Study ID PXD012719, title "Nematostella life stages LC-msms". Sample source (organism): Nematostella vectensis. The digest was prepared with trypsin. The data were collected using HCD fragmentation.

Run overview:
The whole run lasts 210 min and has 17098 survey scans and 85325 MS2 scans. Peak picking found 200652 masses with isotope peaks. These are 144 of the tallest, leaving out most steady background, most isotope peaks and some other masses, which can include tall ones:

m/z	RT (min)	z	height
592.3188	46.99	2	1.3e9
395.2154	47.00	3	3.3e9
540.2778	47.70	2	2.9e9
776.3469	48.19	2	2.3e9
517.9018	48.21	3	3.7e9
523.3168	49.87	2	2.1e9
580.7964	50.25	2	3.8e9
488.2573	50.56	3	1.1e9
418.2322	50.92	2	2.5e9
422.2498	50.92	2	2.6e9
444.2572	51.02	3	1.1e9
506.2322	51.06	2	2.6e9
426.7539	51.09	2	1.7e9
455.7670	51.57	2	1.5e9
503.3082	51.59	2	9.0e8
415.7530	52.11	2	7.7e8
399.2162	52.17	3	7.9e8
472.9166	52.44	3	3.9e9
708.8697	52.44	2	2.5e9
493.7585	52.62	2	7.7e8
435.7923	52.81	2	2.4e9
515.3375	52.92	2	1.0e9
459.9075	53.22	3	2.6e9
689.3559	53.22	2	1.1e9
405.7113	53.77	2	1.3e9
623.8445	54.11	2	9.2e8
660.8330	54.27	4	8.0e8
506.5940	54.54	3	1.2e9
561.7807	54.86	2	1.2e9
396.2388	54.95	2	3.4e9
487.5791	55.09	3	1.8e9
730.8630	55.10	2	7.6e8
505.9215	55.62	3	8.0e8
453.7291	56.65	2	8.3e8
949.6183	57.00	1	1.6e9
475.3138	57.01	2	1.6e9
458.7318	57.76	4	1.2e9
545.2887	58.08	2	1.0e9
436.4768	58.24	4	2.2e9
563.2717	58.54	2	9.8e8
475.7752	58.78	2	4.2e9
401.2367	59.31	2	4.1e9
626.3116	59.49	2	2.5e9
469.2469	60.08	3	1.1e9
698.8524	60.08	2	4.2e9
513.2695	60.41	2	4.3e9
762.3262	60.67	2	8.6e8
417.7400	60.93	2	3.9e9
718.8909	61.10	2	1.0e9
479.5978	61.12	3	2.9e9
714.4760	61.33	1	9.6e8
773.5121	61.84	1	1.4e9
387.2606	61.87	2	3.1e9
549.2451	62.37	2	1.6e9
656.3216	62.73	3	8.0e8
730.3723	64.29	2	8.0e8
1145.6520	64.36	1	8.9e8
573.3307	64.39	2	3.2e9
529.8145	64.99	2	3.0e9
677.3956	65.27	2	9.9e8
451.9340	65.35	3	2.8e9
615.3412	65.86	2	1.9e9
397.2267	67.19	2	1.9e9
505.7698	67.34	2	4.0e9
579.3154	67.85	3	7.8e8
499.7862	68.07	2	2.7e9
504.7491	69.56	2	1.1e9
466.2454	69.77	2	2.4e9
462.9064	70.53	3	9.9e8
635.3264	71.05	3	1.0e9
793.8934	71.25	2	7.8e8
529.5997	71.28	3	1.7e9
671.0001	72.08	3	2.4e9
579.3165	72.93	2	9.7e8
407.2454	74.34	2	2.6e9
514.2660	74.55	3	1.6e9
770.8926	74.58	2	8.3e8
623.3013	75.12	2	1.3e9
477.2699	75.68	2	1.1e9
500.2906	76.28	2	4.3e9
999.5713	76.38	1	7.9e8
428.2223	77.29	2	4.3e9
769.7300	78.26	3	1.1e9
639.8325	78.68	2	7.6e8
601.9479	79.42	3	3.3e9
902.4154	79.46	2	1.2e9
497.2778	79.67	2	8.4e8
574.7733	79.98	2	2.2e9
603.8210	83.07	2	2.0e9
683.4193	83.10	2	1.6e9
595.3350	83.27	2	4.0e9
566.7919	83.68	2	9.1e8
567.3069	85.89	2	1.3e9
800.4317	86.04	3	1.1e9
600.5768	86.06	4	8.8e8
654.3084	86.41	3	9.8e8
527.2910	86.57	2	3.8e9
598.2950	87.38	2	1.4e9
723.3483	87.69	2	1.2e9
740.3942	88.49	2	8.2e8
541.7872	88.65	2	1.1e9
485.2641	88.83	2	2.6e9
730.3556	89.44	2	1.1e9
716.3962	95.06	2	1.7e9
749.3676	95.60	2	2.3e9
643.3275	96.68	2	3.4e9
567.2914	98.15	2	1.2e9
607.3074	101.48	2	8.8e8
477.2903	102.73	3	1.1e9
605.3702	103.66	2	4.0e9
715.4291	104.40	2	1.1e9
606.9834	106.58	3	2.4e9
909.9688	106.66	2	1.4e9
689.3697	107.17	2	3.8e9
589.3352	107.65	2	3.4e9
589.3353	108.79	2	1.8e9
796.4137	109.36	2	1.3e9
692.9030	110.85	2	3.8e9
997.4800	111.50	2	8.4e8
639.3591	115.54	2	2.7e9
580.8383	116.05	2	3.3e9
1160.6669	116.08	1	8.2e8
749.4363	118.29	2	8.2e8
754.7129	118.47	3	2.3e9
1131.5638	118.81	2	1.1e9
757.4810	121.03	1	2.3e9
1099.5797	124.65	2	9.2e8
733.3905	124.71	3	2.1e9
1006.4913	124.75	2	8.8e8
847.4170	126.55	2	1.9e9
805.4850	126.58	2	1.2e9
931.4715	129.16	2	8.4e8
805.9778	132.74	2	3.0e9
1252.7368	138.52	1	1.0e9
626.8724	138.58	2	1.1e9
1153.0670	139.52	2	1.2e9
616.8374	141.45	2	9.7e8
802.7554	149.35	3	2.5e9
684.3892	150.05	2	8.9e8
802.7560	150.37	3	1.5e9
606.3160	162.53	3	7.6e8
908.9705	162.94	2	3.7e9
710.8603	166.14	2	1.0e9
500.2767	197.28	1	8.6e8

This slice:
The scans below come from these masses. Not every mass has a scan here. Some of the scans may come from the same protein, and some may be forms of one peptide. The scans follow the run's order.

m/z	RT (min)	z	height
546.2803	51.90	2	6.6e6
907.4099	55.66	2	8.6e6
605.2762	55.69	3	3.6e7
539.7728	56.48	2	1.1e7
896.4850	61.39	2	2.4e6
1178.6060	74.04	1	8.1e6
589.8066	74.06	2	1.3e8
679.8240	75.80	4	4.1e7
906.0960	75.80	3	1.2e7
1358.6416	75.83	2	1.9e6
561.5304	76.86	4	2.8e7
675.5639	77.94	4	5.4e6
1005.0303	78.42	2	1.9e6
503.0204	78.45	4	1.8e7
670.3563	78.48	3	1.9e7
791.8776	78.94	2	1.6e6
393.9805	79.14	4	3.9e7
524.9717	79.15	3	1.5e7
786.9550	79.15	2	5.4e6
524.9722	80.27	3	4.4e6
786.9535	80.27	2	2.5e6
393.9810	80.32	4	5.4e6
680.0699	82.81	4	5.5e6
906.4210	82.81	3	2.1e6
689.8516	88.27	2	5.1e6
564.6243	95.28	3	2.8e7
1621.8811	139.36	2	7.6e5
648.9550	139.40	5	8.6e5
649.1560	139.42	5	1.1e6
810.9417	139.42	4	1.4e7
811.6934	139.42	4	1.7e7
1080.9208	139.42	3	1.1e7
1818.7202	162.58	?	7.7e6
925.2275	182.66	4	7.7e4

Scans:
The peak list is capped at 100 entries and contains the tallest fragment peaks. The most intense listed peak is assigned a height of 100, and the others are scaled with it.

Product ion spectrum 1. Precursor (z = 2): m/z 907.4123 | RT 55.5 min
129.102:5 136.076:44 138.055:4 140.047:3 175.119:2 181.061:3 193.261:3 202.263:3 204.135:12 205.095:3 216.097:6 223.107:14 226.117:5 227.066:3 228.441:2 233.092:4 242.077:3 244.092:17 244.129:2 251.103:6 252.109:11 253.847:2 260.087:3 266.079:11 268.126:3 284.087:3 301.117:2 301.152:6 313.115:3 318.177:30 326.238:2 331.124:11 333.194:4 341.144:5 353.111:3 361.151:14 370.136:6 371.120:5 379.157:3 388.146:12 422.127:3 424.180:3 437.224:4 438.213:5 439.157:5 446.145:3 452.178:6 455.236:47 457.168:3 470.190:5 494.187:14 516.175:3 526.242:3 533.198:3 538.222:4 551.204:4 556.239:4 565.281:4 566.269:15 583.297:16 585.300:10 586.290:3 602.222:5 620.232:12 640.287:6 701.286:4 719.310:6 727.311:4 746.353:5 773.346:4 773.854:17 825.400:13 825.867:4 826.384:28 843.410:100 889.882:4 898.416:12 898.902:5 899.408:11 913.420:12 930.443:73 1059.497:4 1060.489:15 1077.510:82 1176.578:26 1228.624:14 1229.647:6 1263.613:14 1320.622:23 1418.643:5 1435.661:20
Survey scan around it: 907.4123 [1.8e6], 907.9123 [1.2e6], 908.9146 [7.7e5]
Best hit: YSQDGSVFSPYQHNGK [firm]
Protein: Uncharacterized protein (NEMVEDRAFT_v1g247592, A7SV43)
Annotation:
y1-H2O	129.102
immonium Y	136.076
y2	204.135
int SQ	216.097
a2	223.107
int GSV-H2O	226.117
b2-H2O	233.092
int DGS-H2O	242.077
int QD	244.092
int GSV	244.129
b2	251.103
int HN	252.109
int DGS	260.087
y3-NH3	301.152
int SQD-H2O	313.115
y3	318.177
int SQD	331.124
b3-H2O	361.151
b3	379.157
int SQDG	388.146
y4-H2O	437.224
y4-NH3	438.213
y4	455.236
b4	494.187
int PYQH	526.242
b5-H2O	533.198
b5	551.204
y5-NH3	566.269
y5	583.297
b6-H2O	620.232
int PYQHN	640.287
y6	746.353
y14-H2O 2+	773.346
y14-NH3 2+	773.854
y15 2+	825.867
y7-NH3	826.384
y7	843.410
prec-H2O 2+	898.416
prec-NH3 2+	898.902
y8-NH3	913.420
y8	930.443
y9-H2O	1059.497
y9-NH3	1060.489
y9	1077.510
y10	1176.578
y11	1263.613
y12	1320.622
y13-NH3	1418.643
y13	1435.661

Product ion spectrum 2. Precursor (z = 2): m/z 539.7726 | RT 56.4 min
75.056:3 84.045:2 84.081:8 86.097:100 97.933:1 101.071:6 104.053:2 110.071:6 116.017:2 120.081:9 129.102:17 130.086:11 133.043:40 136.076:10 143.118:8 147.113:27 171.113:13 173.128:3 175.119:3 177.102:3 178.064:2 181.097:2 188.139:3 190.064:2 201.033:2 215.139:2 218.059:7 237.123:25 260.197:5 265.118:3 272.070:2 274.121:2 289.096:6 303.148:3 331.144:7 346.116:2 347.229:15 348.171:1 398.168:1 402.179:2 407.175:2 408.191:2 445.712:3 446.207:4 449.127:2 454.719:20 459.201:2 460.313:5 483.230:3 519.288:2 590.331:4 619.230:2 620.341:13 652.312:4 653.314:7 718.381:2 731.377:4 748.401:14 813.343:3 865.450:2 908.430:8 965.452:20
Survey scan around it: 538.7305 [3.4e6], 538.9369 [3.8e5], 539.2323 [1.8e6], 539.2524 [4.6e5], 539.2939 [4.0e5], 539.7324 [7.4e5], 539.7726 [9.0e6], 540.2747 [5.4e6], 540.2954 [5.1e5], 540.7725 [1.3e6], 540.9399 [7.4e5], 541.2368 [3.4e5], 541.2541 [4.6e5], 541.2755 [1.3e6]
Best hit: LGC[+57.0215]QC[+57.0215]LSIK [firm]
Protein: Uncharacterized protein (NEMVEDRAFT_v1g247592, A7SV43)
Annotation:
immonium Q-NH3	84.045
immonium K-NH3	84.081
immonium L/I	86.097
immonium Q	101.071
y1-H2O	129.102
y1-NH3	130.086
immonium C(cam)	133.043
a2	143.118
y1	147.113
b2	171.113
int GC[+57.0215]-CO	190.064
int GC[+57.0215]	218.059
y2	260.197
int C[+57.0215]L	274.121
int C[+57.0215]Q	289.096
a3	303.148
b3	331.144
int GC[+57.0215]Q	346.116
y3	347.229
int QC[+57.0215]L	402.179
y7-H2O 2+	445.712
y7-NH3 2+	446.207
int C[+57.0215]QC[+57.0215]	449.127
y7 2+	454.719
b4	459.201
y4	460.313
y8 2+	483.230
b5	619.230
y5	620.341
y6-NH3	731.377
y6	748.401
y7	908.430
y8	965.452

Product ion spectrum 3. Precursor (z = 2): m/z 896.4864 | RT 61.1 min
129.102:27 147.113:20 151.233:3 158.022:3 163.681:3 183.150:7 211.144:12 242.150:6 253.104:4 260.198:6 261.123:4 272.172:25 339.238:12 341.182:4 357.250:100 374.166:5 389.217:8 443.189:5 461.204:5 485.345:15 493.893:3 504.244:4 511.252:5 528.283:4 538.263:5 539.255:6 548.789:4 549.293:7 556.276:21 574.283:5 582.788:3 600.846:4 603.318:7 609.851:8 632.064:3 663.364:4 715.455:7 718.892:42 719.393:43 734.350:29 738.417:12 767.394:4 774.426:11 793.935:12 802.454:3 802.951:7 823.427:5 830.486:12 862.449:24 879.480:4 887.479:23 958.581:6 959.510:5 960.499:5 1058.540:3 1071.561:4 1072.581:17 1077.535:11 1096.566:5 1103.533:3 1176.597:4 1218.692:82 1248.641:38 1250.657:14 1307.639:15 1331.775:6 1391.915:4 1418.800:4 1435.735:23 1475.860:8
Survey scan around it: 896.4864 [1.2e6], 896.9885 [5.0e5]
Best hit: TSQGSLPYKDVMKPLK [firm]
Protein: Uncharacterized protein (NEMVEDRAFT_v1g247592, A7SV43)
Annotation:
y1-H2O	129.102
y1	147.113
int LP-CO	183.150
int LP	211.144
y2	260.198
int PY	261.123
y3-H2O	339.238
y3	357.250
b4	374.166
int PYK	389.217
b5-H2O	443.189
b5	461.204
y4	485.345
int PYKD	504.244
b10 2+	539.255
b6-H2O	556.276
b6	574.283
y10-H2O 2+	600.846
int PYKDV	603.318
y10 2+	609.851
y6	715.455
y13 2+	738.417
y14-NH3 2+	793.935
y14 2+	802.454
b15 2+	823.427
y7	830.486
prec-H2O 2+	887.479
y8	958.581
b10	1077.535
b11	1176.597
y10	1218.692
b12	1307.639
y11	1331.775
y12	1418.800
b13	1435.735

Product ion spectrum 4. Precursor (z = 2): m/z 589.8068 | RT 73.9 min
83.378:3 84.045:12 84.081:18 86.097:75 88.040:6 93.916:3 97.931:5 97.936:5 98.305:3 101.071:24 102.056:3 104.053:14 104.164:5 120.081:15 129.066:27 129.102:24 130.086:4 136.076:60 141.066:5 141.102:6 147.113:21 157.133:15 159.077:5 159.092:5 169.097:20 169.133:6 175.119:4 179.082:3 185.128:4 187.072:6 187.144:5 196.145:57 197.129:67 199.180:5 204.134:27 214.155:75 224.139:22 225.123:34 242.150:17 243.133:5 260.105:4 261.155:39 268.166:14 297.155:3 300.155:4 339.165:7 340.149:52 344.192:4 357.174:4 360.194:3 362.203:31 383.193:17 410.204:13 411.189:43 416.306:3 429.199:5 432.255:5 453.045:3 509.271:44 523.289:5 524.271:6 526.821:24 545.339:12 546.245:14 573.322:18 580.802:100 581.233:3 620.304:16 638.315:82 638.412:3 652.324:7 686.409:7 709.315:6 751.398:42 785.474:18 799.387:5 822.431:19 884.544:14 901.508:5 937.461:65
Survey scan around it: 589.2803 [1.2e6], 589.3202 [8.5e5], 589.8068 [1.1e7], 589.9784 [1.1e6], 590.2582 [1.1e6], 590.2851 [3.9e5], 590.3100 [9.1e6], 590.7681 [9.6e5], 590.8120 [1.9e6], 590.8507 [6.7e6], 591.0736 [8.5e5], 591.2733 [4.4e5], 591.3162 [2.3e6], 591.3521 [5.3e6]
Best hit: QIDAIEFTGGK [firm]
Protein: Uncharacterized protein (NEMVEDRAFT_v1g247592, A7SV43)
Annotation:
immonium E-H2O	84.045
immonium K-NH3	84.081
immonium L/I	86.097
immonium D	88.040
a1	101.071
immonium E	102.056
immonium F	120.081
y1-H2O	129.102
y1-NH3	130.086
int TG-H2O	141.066
y1	147.113
int AI-CO	157.133
int TG	159.077
int AI	185.128
int DA	187.072
y2	204.134
a2	214.155
b2-H2O	224.139
b2-NH3	225.123
b2	242.150
int IE	243.133
y3	261.155
int IDA	300.155
b3-H2O	339.165
b3-NH3	340.149
y4-H2O	344.192
b3	357.174
y4	362.203
b4-H2O	410.204
b4-NH3	411.189
int DAIE	429.199
y5	509.271
b5-H2O	523.289
b5-NH3	524.271
prec-H2O 2+	580.802
y6-H2O	620.304
y6	638.315
b6-H2O	652.324
y7	751.398
y8	822.431
y9	937.461

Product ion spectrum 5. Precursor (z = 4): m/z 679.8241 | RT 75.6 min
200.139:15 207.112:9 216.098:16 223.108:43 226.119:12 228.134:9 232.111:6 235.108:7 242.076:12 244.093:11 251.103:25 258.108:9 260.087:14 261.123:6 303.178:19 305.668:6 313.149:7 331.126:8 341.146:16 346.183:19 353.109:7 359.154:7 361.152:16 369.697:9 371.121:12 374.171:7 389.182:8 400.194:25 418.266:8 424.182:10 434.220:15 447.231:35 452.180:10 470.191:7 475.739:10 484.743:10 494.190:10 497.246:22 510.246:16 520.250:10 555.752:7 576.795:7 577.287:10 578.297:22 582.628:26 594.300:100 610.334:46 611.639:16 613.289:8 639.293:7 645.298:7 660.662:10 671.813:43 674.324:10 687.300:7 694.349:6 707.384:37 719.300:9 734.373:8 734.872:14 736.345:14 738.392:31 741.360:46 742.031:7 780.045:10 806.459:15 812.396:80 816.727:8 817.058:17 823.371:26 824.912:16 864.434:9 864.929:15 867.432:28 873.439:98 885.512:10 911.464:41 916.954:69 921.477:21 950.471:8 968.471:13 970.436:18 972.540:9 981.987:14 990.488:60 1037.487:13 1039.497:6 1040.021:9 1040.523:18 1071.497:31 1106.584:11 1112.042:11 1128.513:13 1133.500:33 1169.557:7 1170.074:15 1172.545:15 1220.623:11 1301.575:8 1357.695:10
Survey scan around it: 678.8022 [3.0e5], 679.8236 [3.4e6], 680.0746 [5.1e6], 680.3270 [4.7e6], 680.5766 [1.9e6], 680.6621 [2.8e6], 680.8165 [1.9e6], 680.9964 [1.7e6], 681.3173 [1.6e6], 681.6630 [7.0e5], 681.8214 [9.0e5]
Against scan 1, this peptide measures about 902.46 Da heavier. Recurring here: scan 1's b2 and b4. Shifted by that mass: scan 1's y2 to 1106.584 (y10 here), y4 to 1357.695 (y12 here).
Best hit: YSQDGSVFSPYQHNGKDVIFTGNR [firm]
Protein: Uncharacterized protein (NEMVEDRAFT_v1g247592, A7SV43)
Annotation:
int FS-CO	207.112
int SQ	216.098
a2	223.108
int FS	235.108
int DGS-H2O	242.076
int QD	244.093
b2	251.103
int DGS	260.087
int PY	261.123
int SQD	331.126
y3	346.183
int DGSV	359.154
b3-H2O	361.152
int PYQ	389.182
y4	447.231
b4	494.190
y15 3+	582.628
y5	594.300
y16 3+	611.639
y17 3+	660.662
y6	707.384
b7-H2O	719.300
y13-H2O 2+	734.373
y13-NH3 2+	734.872
y21 3+	780.045
y14 2+	824.912
y15-H2O 2+	864.434
y15-NH3 2+	864.929
y15 2+	873.439
y16 2+	916.954
y8	921.477
y17 2+	990.488
y18 2+	1040.021
y18 2+ iso1	1040.523
y10	1106.584
y20 2+	1112.042
y21 2+	1169.557
y12	1357.695

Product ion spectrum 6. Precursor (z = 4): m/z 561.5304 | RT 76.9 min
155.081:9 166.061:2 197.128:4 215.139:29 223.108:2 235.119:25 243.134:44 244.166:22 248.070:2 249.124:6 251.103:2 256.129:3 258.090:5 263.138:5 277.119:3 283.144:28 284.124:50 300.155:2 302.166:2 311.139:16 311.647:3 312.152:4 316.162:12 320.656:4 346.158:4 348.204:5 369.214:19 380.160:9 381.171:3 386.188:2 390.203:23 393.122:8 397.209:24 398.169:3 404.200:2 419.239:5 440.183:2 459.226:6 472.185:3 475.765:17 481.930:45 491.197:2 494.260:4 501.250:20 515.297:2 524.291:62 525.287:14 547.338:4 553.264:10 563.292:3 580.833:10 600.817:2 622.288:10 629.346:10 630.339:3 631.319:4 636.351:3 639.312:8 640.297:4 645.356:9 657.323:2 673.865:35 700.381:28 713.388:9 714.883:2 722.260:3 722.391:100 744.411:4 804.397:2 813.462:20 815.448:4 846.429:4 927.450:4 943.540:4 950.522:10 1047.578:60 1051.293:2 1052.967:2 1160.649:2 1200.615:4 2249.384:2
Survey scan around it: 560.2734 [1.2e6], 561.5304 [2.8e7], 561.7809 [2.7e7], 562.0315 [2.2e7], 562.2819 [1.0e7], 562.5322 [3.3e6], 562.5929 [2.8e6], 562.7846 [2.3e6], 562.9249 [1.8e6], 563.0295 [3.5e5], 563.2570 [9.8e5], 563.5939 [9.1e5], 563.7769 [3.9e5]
Best hit: LEFYSC[+57.0215]PGEIPHLAKPC[+57.0215]PK [firm]
Protein: Uncharacterized protein (NEMVEDRAFT_v1g247592, A7SV43)
Annotation:
int PG	155.081
a2	215.139
int YS-CO	223.108
int PH	235.119
b2	243.134
y2	244.166
int SC[+57.0215]	248.070
int EF-CO	249.124
int YS	251.103
int C[+57.0215]P	258.090
int EF	277.119
int FY-CO	283.144
int PGE	284.124
int GEI	300.155
int FY	311.139
int IPH	348.204
int FYS-H2O	380.160
y3-H2O	386.188
b3	390.203
int PGEI	397.209
int FYS	398.169
y3	404.200
int PHLA	419.239
int EFY	440.183
y8 2+	475.765
y13 3+	481.930
int PGEIP	494.260
y4	501.250
y9 2+	524.291
int PHLAK	547.338
b4	553.264
y10 2+	580.833
b5-H2O	622.288
y5	629.346
int PGEIPH	631.319
y11-H2O 2+	636.351
b5	640.297
y11 2+	645.356
y12 2+	673.865
y6	700.381
y13-H2O 2+	713.388
y13 2+	722.391
y7	813.462
y16 2+	927.450
y8	950.522
y9	1047.578
y10	1160.649

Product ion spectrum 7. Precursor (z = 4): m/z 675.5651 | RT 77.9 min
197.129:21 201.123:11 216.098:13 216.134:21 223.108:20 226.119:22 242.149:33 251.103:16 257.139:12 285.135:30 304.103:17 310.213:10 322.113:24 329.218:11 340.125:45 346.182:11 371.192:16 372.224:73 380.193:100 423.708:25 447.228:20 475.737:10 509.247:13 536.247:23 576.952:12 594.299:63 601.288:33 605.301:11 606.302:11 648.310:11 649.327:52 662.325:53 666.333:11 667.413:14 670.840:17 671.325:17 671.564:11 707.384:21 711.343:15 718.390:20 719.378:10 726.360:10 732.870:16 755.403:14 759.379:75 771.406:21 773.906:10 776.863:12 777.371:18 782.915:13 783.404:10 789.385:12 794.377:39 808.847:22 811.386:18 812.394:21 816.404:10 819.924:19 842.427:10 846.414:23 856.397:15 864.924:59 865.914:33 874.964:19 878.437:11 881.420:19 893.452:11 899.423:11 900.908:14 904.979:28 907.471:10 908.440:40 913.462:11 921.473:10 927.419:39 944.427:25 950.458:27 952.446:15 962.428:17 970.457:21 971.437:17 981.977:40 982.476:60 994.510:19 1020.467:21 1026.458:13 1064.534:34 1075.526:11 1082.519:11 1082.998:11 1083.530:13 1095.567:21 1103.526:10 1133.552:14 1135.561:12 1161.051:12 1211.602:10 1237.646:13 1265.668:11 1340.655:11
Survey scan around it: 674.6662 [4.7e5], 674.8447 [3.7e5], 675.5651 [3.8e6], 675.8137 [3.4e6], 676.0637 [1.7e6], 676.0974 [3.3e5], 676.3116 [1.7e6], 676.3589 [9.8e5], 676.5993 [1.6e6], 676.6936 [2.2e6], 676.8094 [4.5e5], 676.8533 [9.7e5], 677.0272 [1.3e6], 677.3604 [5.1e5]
Relative to scan 5, the neutral mass is about 17.04 Da lighter. Recurring here: that scan's b2, y3, y4, y5, y6 and y8. Moved by the same mass, divided by the ion's charge: scan 5's y12 to 1340.655, y14 2+ to 816.404, y15 2+ to 864.924, y15 3+ to 576.952, y16 2+ to 908.440.
Best hit: YSQDGSVFSPYQHN[-17.0265]GKDVIFTGNR [fair]
Protein: Uncharacterized protein (NEMVEDRAFT_v1g247592, A7SV43), if the peptide is right
Annotation:
a2	223.108
b2	251.103
y3	346.182
y4	447.228
y15 3+	576.952
y5	594.299
y12-NH3 2+	662.325
y12 2+	670.840
y6	707.384
y13-NH3 2+	726.360
y14 2+	816.404
y15 2+	864.924
y16 2+	908.440
y8	921.473
y17 2+	981.977
y17 2+ iso1	982.476
y20 2+	1103.526
y21 2+	1161.051
y12	1340.655

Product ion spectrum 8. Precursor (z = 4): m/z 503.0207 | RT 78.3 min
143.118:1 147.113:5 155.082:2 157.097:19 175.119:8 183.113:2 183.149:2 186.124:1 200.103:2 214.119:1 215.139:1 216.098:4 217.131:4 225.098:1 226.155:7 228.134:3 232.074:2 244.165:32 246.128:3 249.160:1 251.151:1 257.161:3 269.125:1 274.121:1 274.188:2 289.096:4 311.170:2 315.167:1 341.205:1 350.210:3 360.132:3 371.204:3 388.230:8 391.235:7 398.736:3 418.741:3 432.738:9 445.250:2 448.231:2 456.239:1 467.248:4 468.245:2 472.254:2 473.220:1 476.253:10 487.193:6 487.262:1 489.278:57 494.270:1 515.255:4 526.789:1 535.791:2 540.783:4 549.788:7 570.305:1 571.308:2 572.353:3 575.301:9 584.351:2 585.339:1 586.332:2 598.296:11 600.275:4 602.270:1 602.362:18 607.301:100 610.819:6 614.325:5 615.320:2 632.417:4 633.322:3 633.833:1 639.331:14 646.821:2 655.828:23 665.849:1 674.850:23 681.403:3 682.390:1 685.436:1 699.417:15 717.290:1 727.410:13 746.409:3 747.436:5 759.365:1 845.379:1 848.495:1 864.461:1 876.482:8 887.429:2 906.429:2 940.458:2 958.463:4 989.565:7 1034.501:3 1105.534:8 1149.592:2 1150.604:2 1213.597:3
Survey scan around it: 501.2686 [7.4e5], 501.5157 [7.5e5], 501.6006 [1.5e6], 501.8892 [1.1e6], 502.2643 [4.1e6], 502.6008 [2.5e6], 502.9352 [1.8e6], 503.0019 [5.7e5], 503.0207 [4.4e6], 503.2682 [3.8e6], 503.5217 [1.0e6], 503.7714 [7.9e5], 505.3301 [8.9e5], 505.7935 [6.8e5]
Best hit: DRGSVVLHSFDPPITNVR [firm]
Protein: Uncharacterized protein (NEMVEDRAFT_v1g247592, A7SV43)
Annotation:
y1	175.119
int NV-CO	186.124
int NV	214.119
int IT	215.139
int TN	216.098
int HS	225.098
int LH	251.151
y2-NH3	257.161
y2	274.188
int TNV	315.167
y6-H2O 2+	341.205
y6 2+	350.210
y3-NH3	371.204
y3	388.230
y7 2+	398.736
b8 2+	432.738
b9-H2O 2+	467.248
y4-NH3	472.254
b9 2+	476.253
int HSFD	487.193
a5	487.262
y4	489.278
b5	515.255
b10-H2O 2+	540.783
b10 2+	549.788
y5-H2O	584.351
y5-NH3	585.339
a6	586.332
b11-H2O 2+	598.296
y5	602.362
b11 2+	607.301
b6	614.325
y11-NH3 2+	633.322
b12-H2O 2+	646.821
b12 2+	655.828
y6-H2O	681.403
y6-NH3	682.390
y6	699.417
b7	727.410
b8	864.461
b11	1213.597

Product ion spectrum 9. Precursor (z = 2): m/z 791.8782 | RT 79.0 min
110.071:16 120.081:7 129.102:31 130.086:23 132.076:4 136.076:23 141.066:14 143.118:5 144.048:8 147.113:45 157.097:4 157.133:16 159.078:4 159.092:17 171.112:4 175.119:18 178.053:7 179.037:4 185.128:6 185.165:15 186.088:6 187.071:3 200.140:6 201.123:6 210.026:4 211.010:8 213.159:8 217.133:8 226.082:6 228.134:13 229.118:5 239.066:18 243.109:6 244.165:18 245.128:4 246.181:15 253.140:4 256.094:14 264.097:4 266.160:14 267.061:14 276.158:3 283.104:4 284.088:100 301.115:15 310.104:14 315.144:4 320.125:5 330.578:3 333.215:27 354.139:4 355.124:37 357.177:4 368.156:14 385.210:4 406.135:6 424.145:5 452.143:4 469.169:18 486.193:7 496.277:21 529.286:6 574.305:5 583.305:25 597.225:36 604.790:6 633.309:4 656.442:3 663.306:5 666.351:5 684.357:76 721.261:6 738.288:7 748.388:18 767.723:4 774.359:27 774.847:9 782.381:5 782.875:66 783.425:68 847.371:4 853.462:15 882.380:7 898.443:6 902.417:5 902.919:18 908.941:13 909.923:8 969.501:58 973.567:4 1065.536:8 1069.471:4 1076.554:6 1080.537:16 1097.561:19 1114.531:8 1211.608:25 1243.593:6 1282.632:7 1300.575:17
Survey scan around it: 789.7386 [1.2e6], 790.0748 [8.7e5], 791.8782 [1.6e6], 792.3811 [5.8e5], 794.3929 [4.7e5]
Best hit: [+57.0215]-QDANQWVTSYSVK [tentative] or QD[+57.0215]ANQWVTSYSVK [speculative]
Protein: Uncharacterized protein (NEMVEDRAFT_v1g247592, A7SV43), if the peptide is right
Annotation for the leading candidate:
y1-H2O	129.102
y1-NH3	130.086
immonium Y	136.076
y1	147.113
int DA-CO	159.078
immonium W	159.092
b1	186.088
int DA	187.071
int VT	201.123
int NQ	243.109
y2	246.181
b2-H2O	283.104
b2-NH3	284.088
b2	301.115
int QW	315.144
y3	333.215
b3-H2O	354.139
b3-NH3	355.124
b4-NH3	469.169
b4	486.193
y4	496.277
y5	583.305
b5-NH3	597.225
y11-NH3 2+	633.309
y6-H2O	666.351
y6	684.357
prec-H2O 2+	782.875
y7	783.425
b7-NH3	882.380
y8	969.501
b9-H2O	1069.471
y9-NH3	1080.537
y9	1097.561
y10	1211.608
y11	1282.632

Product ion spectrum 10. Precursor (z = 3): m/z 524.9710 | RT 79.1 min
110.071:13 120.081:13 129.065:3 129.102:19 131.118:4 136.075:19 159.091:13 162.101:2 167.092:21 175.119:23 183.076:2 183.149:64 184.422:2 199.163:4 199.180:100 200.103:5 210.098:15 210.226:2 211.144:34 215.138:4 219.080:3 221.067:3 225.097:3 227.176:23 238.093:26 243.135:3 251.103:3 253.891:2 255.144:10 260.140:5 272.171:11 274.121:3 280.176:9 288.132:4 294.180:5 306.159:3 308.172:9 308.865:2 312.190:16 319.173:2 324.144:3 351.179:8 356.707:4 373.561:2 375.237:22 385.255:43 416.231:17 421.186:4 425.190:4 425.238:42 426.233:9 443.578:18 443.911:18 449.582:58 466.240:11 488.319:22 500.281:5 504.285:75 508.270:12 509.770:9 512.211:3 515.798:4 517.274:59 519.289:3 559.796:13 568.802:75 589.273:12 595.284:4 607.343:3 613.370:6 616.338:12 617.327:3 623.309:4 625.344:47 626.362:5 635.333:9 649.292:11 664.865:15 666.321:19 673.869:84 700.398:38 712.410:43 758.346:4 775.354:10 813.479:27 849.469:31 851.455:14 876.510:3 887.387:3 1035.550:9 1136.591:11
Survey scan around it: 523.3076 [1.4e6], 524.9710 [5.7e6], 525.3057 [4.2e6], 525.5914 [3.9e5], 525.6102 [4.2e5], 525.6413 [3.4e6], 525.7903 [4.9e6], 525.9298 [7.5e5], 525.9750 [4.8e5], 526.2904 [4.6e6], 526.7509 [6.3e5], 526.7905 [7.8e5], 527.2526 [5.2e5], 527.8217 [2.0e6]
Best hit: LLPLTWHSHISLR [firm]
Protein: Uncharacterized protein (NEMVEDRAFT_v1g247592, A7SV43)
Annotation:
immonium H	110.071
immonium W	159.091
y1	175.119
int LP-CO	183.149
a2	199.180
int LP	211.144
int LT	215.138
int HS	225.097
b2	227.176
int TW-CO	260.140
int TW	288.132
int PLT-H2O	294.180
int PLT	312.190
int WH	324.144
y6 2+	356.707
y3	375.237
y7-H2O 2+	416.231
y7 2+	425.238
y11 3+	449.582
y4	488.319
y8-NH3 2+	509.770
y9-H2O 2+	559.796
y9 2+	568.802
y10-H2O 2+	616.338
y10 2+	625.344
int PLTWH	635.333
y11-H2O 2+	664.865
y11 2+	673.869
y6	712.410
y7	849.469
y8	1035.550
y9	1136.591

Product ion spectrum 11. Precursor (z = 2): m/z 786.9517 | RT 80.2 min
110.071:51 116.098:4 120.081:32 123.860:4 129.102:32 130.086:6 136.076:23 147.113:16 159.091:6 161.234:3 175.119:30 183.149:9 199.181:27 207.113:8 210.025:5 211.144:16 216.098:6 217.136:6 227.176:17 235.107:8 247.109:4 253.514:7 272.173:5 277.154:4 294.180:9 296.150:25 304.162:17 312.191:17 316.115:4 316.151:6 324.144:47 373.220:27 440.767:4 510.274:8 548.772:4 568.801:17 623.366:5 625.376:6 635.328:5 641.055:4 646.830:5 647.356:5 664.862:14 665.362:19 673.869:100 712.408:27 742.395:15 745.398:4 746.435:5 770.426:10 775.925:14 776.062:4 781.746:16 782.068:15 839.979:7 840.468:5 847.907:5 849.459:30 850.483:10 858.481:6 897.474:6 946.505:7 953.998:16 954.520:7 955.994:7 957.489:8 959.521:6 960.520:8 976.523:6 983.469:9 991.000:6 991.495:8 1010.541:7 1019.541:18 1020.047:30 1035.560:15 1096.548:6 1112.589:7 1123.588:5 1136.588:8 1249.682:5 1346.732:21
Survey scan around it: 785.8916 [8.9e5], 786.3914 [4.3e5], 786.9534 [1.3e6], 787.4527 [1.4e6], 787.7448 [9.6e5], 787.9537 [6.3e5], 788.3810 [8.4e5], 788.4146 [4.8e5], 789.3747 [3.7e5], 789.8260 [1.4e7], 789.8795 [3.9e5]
Same neutral mass as scan 10, at another charge. Recurring here: scan 10's b2, y1, y6, y7, y8, y9, y9 2+ and y11 2+.
Best hit: LLPLTWHSHISLR [firm]
Protein: Uncharacterized protein (NEMVEDRAFT_v1g247592, A7SV43)
Annotation:
immonium H	110.071
immonium W	159.091
y1	175.119
a2	199.181
b2	227.176
int PLT-H2O	294.180
int PLT	312.191
y9 2+	568.801
y5	625.376
int PLTWH	635.328
y11-H2O 2+	664.862
y11-NH3 2+	665.362
y11 2+	673.869
y6	712.408
y7	849.459
y8	1035.560
y9	1136.588
y10	1249.682
y11	1346.732

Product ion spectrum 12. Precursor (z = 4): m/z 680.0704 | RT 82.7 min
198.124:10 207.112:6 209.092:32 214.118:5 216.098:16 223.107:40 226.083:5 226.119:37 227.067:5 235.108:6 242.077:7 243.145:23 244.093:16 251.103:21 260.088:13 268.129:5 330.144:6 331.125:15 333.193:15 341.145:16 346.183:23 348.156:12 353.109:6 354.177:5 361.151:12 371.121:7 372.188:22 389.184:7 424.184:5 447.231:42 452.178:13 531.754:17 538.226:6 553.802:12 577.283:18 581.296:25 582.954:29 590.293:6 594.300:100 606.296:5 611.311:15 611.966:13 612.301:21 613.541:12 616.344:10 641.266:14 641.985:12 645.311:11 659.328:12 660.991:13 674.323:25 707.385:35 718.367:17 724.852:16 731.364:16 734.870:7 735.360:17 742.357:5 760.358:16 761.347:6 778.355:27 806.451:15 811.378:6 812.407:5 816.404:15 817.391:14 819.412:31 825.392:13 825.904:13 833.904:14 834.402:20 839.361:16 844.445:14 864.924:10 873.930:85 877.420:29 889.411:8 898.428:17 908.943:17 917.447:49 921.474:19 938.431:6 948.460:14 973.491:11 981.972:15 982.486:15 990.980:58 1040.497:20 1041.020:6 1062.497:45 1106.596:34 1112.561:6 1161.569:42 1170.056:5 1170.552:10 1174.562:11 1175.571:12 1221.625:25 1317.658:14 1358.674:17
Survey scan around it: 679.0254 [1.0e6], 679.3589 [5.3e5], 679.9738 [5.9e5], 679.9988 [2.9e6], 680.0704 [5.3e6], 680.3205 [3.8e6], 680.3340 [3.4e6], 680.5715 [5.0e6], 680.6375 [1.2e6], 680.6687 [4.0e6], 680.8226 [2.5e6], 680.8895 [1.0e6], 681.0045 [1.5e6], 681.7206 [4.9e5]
Relative to scan 5, this peptide measures about 0.99 Da heavier. The peaks in common include scan 5's b2, y3, y4, y5, y6, y8 and y10. Moved by the same mass, divided by the ion's charge: that scan's y12 to 1358.674, y15 2+ to 873.930, y15 3+ to 582.954, y16 2+ to 917.447, y16 3+ to 611.966.
Best hit: YSQDGSVFSPYQHN[+0.9840]GKDVIFTGNR [firm]
Protein: Uncharacterized protein (NEMVEDRAFT_v1g247592, A7SV43)
Annotation:
int FS-CO	207.112
int SQ	216.098
a2	223.107
int FS	235.108
int DGS-H2O	242.077
int QD	244.093
b2	251.103
int DGS	260.088
int SPY-H2O	330.144
int SQD	331.125
y3	346.183
int SPY	348.156
b3-H2O	361.151
int PYQ	389.184
y4	447.231
y10 2+	553.802
y15 3+	582.954
y5	594.300
y11 2+	611.311
y16 3+	611.966
y16 3+ iso1	612.301
int PYQHN[+0.9840]	641.266
y17 3+	660.991
y6	707.385
y13-H2O 2+	734.870
y13-NH3 2+	735.360
y7	806.451
y14-H2O 2+	816.404
y15-H2O 2+	864.924
y15 2+	873.930
y16-NH3 2+	908.943
y16 2+	917.447
y8	921.474
y17-H2O 2+	981.972
y17 2+	990.980
b19 2+	1062.497
y10	1106.596
y21 2+	1170.056
y21 2+ iso1	1170.552
y11	1221.625
y12	1358.674

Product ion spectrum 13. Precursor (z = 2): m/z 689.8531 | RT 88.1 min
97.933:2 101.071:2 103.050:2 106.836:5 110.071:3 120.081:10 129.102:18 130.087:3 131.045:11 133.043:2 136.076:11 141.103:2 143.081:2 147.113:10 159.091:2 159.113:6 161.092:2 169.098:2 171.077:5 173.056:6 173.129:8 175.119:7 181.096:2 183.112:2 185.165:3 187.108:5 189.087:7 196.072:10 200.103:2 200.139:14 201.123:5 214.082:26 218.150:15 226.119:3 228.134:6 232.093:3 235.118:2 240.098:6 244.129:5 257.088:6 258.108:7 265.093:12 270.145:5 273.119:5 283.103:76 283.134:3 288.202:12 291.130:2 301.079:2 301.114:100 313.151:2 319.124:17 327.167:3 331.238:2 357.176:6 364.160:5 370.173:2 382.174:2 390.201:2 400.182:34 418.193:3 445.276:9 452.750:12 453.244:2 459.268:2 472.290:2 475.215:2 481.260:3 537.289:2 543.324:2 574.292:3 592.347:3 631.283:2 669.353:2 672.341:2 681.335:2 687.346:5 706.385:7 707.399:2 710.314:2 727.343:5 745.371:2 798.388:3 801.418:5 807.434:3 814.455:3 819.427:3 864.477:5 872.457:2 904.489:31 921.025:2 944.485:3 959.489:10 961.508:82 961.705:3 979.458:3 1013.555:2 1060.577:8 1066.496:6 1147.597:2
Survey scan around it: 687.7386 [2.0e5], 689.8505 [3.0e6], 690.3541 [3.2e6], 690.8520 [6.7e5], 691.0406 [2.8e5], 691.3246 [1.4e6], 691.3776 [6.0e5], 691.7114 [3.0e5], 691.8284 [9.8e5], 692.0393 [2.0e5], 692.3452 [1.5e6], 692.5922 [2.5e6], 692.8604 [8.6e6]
Best hit: [+43.0058]-STSVGPTNFNIAK [good]
Protein: Uncharacterized protein (NEMVEDRAFT_v1g247592, A7SV43)
Annotation:
a1	103.050
immonium F	120.081
y1-H2O	129.102
y1-NH3	130.087
b1	131.045
y1	147.113
int SV-CO	159.113
int TS-CO	161.092
int SV-H2O	169.098
int TS-H2O	171.077
int SV	187.108
int TS	189.087
y2-H2O	200.139
y2-NH3	201.123
b2-H2O	214.082
y2	218.150
int SVG-H2O	226.119
int NI	228.134
b2	232.093
int SVG	244.129
a3	291.130
b3-H2O	301.114
int PTN	313.151
b3	319.124
y3	331.238
int GPTN	370.173
a4	390.201
b4-H2O	400.182
b4	418.193
y4	445.276
y8 2+	452.750
b5	475.215
y9 2+	481.260
y5	592.347
prec-NH3 2+	681.335
int PTNFNI	687.346
y6	706.385
y7	807.434
y8	904.489
y9-NH3	944.485
y9	961.508
y10	1060.577
y11	1147.597

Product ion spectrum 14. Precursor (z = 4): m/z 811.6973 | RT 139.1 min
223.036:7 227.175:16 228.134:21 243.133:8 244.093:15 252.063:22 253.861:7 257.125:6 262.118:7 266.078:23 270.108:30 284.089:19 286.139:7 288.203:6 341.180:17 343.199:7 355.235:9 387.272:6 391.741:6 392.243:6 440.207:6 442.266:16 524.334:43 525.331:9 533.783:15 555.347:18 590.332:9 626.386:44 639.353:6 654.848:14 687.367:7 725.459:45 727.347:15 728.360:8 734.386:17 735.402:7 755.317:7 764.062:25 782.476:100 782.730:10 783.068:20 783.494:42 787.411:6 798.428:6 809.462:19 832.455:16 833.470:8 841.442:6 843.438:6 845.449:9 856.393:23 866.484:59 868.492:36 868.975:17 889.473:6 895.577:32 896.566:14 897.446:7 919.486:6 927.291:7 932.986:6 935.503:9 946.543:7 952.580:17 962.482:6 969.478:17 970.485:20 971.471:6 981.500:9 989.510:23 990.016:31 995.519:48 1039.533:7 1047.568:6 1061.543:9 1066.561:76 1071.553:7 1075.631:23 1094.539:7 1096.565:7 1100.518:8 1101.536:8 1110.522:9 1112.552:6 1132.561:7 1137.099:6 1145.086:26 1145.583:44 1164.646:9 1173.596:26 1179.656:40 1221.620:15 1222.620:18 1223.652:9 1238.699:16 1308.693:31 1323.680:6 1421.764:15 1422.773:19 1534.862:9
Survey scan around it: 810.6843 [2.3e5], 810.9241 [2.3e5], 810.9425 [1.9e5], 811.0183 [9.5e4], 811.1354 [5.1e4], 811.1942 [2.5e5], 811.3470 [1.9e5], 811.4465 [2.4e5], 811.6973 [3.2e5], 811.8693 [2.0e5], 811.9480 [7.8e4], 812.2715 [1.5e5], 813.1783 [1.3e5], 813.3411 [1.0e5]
Best hit: KVDVIAVGIGPDVNEAELLEIAEGGLDHVIR as its M+3 isotope [firm]
Protein: Uncharacterized protein (NEMVEDRAFT_v1g247592, A7SV43)
Annotation:
int LL	227.175
int AVG	228.134
int EL	243.133
int NE	244.093
int GPD	270.108
int GLD	286.139
y2	288.203
b3	343.199
y3	387.272
b8 2+	391.741
b8 2+ iso1	392.243
b4	442.266
y4	524.334
b11 2+	525.331
y10 2+	533.783
b5	555.347
y11 2+	590.332
b6	626.386
y5	639.353
y12 2+	654.848
b7	725.459
y6-NH3	735.402
b8	782.476
y22 3+	782.730
y22 3+ iso1	783.068
y7	809.462
y15 2+	832.455
b17-NH3 2+	845.449
y8	866.484
b9	895.577
b10	952.580
y18 2+	989.510
y18 2+ iso1	990.016
y9	995.519
y10	1066.561
y20 2+	1096.565
y21 2+	1145.086
y21 2+ iso1	1145.583
b12	1164.646
y22 2+	1173.596
y11	1179.656
y23-NH3 2+	1221.620
y12	1308.693
y13	1421.764
y13 iso1	1422.773
y14	1534.862

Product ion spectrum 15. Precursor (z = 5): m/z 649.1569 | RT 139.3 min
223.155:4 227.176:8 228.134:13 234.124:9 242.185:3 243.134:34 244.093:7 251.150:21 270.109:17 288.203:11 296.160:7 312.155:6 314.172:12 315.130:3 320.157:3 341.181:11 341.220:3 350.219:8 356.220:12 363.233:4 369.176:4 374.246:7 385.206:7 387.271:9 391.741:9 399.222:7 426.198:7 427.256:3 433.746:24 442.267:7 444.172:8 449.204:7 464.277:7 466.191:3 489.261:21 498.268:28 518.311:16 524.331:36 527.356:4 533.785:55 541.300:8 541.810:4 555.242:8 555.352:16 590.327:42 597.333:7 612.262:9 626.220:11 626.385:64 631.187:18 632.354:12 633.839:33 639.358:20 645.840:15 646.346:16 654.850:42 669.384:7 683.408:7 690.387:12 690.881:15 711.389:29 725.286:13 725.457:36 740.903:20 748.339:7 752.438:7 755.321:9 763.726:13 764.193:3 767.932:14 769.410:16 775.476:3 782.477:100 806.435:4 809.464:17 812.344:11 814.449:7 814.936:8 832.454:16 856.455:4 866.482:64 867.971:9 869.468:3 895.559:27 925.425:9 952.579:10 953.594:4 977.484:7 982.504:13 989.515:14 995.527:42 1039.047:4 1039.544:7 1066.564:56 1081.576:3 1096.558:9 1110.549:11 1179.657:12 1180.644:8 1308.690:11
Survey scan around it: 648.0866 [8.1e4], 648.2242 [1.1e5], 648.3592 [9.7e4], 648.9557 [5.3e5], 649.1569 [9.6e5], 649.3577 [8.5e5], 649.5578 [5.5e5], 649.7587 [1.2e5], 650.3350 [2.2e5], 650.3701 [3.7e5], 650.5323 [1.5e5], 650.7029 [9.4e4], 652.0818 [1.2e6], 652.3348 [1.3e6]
Best hit: KVDVIAVGIGPDVNEAELLEIAEGGLDHVIR as its M+1 isotope [firm]
Protein: Uncharacterized protein (NEMVEDRAFT_v1g247592, A7SV43)
Annotation:
int LL	227.176
int AVG	228.134
int EL	243.134
int NE	244.093
int GPD	270.109
y2	288.203
int PDV	312.155
int VDV	314.172
int NEA	315.130
int IAVG	341.220
int HVI	350.219
int ELL	356.220
b7 2+	363.233
int GPDV	369.176
y3	387.271
b8 2+	391.741
int DVIA	399.222
int PDVN	426.198
int VDVI	427.256
y8 2+	433.746
b4	442.267
int NEAE	444.172
y9-H2O 2+	489.261
y9 2+	498.268
y4	524.331
a5	527.356
y10 2+	533.785
int PDVNE	555.242
b5	555.352
y11 2+	590.327
b6	626.385
y5	639.358
y12-H2O 2+	645.840
y12-H2O 2+ iso1	646.346
y12 2+	654.850
y13 2+	711.389
b7	725.457
y6	752.438
y21 3+	763.726
y14 2+	767.932
b8	782.477
y7	809.464
y15 2+	832.454
y8	866.482
y16 2+	867.971
b9	895.559
b10	952.579
y18 2+	989.515
y9	995.527
y19 2+	1039.047
y19 2+ iso1	1039.544
y10	1066.564
y20 2+	1096.558
y11	1179.657
y12	1308.690

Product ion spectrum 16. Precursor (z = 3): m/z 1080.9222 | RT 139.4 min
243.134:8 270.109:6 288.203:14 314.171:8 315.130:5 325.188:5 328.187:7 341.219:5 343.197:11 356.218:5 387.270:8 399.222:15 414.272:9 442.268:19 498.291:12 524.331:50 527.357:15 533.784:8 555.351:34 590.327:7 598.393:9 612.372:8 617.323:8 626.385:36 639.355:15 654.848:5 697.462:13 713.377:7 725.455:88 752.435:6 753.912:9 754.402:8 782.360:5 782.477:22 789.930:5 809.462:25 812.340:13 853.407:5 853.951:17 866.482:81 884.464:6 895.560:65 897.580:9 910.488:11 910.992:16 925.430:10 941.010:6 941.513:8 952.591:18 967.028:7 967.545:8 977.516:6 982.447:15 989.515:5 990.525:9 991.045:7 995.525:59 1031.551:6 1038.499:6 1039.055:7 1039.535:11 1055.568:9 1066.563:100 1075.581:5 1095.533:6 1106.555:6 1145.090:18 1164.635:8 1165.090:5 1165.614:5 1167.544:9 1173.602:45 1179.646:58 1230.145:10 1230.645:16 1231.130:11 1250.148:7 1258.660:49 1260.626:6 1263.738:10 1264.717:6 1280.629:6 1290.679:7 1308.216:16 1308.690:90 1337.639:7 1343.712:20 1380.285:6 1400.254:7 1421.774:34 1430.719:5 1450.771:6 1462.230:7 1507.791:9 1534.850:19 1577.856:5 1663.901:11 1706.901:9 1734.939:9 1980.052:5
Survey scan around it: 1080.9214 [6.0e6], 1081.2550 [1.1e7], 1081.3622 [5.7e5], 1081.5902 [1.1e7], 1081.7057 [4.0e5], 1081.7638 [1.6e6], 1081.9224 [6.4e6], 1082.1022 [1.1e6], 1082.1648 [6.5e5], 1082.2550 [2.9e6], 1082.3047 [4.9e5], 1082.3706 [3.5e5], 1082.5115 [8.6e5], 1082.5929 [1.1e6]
Best hit: KVDVIAVGIGPDVNEAELLEIAEGGLDHVIR [firm]
Protein: Uncharacterized protein (NEMVEDRAFT_v1g247592, A7SV43)
Annotation:
int EL	243.134
int GPD	270.109
y2	288.203
int VDV	314.171
int NEA	315.130
b3-H2O	325.188
int DVI	328.187
int IAVG	341.219
b3	343.197
int ELL	356.218
y3	387.270
int DVIA	399.222
a4	414.272
b4	442.268
y4	524.331
a5	527.357
y10 2+	533.784
b5	555.351
y11 2+	590.327
a6	598.393
b6	626.385
y5	639.355
y12 2+	654.848
a7	697.462
b7	725.455
y6	752.435
b15 2+	753.912
b8	782.477
y7	809.462
b17 2+	853.951
y8	866.482
b9	895.560
b18 2+	910.488
b18 2+ iso1	910.992
b10	952.591
b19 2+	967.028
y9-H2O	977.516
y18 2+	989.515
y9	995.525
b20 2+	1031.551
y19 2+	1039.055
y10	1066.563
y21 2+	1145.090
y22-NH3 2+	1165.090
y22 2+	1173.602
y11	1179.646
y23 2+	1230.145
y23 2+ iso1	1230.645
y24-NH3 2+	1250.148
y24 2+	1258.660
b13	1263.738
y12-H2O	1290.679
y12	1308.690
y26 2+	1343.712
y27 2+	1400.254
y13	1421.774
y14	1534.850
b16	1577.856
y15	1663.901
b17	1706.901
y16	1734.939

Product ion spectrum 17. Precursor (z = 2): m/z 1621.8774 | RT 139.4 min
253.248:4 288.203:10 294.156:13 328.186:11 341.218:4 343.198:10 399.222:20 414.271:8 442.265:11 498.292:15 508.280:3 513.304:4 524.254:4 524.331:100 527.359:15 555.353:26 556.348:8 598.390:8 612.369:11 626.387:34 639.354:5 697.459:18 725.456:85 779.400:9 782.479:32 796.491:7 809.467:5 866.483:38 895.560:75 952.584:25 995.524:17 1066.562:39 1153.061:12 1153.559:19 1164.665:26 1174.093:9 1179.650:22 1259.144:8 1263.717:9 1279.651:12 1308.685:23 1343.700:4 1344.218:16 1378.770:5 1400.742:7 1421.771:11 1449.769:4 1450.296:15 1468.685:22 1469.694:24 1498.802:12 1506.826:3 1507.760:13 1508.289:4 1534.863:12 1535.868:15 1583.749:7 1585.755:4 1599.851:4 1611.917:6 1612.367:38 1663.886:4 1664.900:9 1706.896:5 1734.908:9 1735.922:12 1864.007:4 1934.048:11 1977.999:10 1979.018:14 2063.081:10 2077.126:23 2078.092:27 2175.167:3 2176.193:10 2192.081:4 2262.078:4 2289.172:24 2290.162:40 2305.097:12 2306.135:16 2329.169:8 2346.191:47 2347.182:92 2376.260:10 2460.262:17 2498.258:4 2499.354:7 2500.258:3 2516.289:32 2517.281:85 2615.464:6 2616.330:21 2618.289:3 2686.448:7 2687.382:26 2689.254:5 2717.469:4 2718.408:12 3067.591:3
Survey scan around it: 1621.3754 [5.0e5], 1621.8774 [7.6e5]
Best hit: KVDVIAVGIGPDVN[+0.9840]EAELLEIAEGGLDHVIR as its M+1 isotope [good]
Protein: Uncharacterized protein (NEMVEDRAFT_v1g247592, A7SV43)
Annotation:
y2	288.203
int DVI	328.186
int IAVG	341.218
b3	343.198
int DVIA	399.222
a4	414.271
b4	442.265
y4	524.331
a5	527.359
b5	555.353
a6	598.390
b6	626.387
y5	639.354
a7	697.459
b7	725.456
b8	782.479
y7	809.467
y8	866.483
b9	895.560
b10	952.584
y9	995.524
y10	1066.562
b12	1164.665
y22 2+	1174.093
y11	1179.650
y24 2+	1259.144
b13	1263.717
y12	1308.685
y26 2+	1344.218
b14	1378.770
y27 2+	1400.742
y13	1421.771
y28 2+	1450.296
y29-H2O 2+	1498.802
y14	1534.863
y14 iso1	1535.868
prec-H2O 2+	1612.367
y15	1663.886
y15 iso1	1664.900
y17	1864.007
b19	1934.048
y18	1979.018
b20	2063.081
y19	2078.092
b21	2176.193
y21	2290.162
y22-H2O	2329.169
y22	2347.182
b23	2376.260
y23	2460.262
y24-NH3	2500.258
y24	2517.281
y25	2616.330
y26	2687.382
b27	2718.408
b30	3067.591

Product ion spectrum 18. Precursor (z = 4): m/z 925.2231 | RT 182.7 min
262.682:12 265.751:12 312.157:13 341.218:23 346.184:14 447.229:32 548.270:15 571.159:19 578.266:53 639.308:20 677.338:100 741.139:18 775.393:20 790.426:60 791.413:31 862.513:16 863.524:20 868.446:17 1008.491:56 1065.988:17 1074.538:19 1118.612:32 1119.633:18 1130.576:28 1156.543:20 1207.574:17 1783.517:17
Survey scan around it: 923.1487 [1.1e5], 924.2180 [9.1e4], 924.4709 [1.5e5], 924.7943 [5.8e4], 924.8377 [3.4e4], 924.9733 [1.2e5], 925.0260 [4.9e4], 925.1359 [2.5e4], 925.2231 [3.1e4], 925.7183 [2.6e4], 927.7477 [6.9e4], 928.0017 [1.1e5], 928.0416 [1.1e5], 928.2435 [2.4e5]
Best hit: TDFALQVAITDLFTNSAGDRENVTDVLIVMTNGR as its M+1 isotope [tentative]
Protein: Uncharacterized protein (NEMVEDRAFT_v1g247592, A7SV43), if the peptide is right
Annotation:
int LQV	341.218
y3	346.184
y4	447.229
b5	548.270
y5	578.266
y6	677.338
b7	775.393
y7	790.426

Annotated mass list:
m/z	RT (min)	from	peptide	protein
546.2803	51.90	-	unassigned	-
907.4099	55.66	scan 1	YSQDGSVFSPYQHNGK	Uncharacterized protein (A7SV43)
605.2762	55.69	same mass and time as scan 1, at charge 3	YSQDGSVFSPYQHNGK	Uncharacterized protein (A7SV43)
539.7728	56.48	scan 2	LGC[+57.0215]QC[+57.0215]LSIK	Uncharacterized protein (A7SV43)
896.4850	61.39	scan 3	TSQGSLPYKDVMKPLK	Uncharacterized protein (A7SV43)
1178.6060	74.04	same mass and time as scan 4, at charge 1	QIDAIEFTGGK	Uncharacterized protein (A7SV43)
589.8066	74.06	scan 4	QIDAIEFTGGK	Uncharacterized protein (A7SV43)
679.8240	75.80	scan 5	YSQDGSVFSPYQHNGKDVIFTGNR	Uncharacterized protein (A7SV43)
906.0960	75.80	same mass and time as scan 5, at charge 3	YSQDGSVFSPYQHNGKDVIFTGNR	Uncharacterized protein (A7SV43)
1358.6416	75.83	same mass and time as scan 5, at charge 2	YSQDGSVFSPYQHNGKDVIFTGNR	Uncharacterized protein (A7SV43)
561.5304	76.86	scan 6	LEFYSC[+57.0215]PGEIPHLAKPC[+57.0215]PK	Uncharacterized protein (A7SV43)
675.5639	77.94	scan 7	YSQDGSVFSPYQHN[-17.0265]GKDVIFTGNR (uncertain)	Uncharacterized protein (A7SV43), if the peptide is right
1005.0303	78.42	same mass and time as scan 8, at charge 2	DRGSVVLHSFDPPITNVR	Uncharacterized protein (A7SV43)
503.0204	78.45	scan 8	DRGSVVLHSFDPPITNVR	Uncharacterized protein (A7SV43)
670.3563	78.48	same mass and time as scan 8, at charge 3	DRGSVVLHSFDPPITNVR	Uncharacterized protein (A7SV43)
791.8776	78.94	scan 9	[+57.0215]-QDANQWVTSYSVK (only a guess)	Uncharacterized protein (A7SV43), if the peptide is right
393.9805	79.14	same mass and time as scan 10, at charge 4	LLPLTWHSHISLR	Uncharacterized protein (A7SV43)
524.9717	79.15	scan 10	LLPLTWHSHISLR	Uncharacterized protein (A7SV43)
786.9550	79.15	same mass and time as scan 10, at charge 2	LLPLTWHSHISLR	Uncharacterized protein (A7SV43)
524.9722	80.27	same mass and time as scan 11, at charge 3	LLPLTWHSHISLR	Uncharacterized protein (A7SV43)
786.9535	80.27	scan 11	LLPLTWHSHISLR	Uncharacterized protein (A7SV43)
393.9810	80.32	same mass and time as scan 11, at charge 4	LLPLTWHSHISLR	Uncharacterized protein (A7SV43)
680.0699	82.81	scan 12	YSQDGSVFSPYQHN[+0.9840]GKDVIFTGNR	Uncharacterized protein (A7SV43)
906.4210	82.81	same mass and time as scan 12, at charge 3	YSQDGSVFSPYQHN[+0.9840]GKDVIFTGNR	Uncharacterized protein (A7SV43)
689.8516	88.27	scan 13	[+43.0058]-STSVGPTNFNIAK	Uncharacterized protein (A7SV43)
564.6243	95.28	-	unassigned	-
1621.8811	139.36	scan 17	KVDVIAVGIGPDVN[+0.9840]EAELLEIAEGGLDHVIR as its M+1 isotope	Uncharacterized protein (A7SV43)
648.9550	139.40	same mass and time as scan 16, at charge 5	KVDVIAVGIGPDVNEAELLEIAEGGLDHVIR	Uncharacterized protein (A7SV43)
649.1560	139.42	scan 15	KVDVIAVGIGPDVNEAELLEIAEGGLDHVIR as its M+1 isotope	Uncharacterized protein (A7SV43)
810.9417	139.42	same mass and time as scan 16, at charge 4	KVDVIAVGIGPDVNEAELLEIAEGGLDHVIR	Uncharacterized protein (A7SV43)
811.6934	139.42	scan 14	KVDVIAVGIGPDVNEAELLEIAEGGLDHVIR as its M+3 isotope	Uncharacterized protein (A7SV43)
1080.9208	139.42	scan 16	KVDVIAVGIGPDVNEAELLEIAEGGLDHVIR	Uncharacterized protein (A7SV43)
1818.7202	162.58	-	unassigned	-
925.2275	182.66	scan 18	TDFALQVAITDLFTNSAGDRENVTDVLIVMTNGR as its M+1 isotope (uncertain)	Uncharacterized protein (A7SV43), if the peptide is right

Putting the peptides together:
- Scans 1, 2, 3, 4, 5, 6, 8, 10, 11, 12, 13, 14, 15, 16 and 17: 10 peptides of Uncharacterized protein (NEMVEDRAFT_v1g247592, A7SV43). These scans cover residues 973-981, 1057-1098, 1102-1133, 1144-1156, 1202-1212, 1249-1264 and 1267-1297 of its 1323 residues. Scans 7, 9 and 18 may belong here too.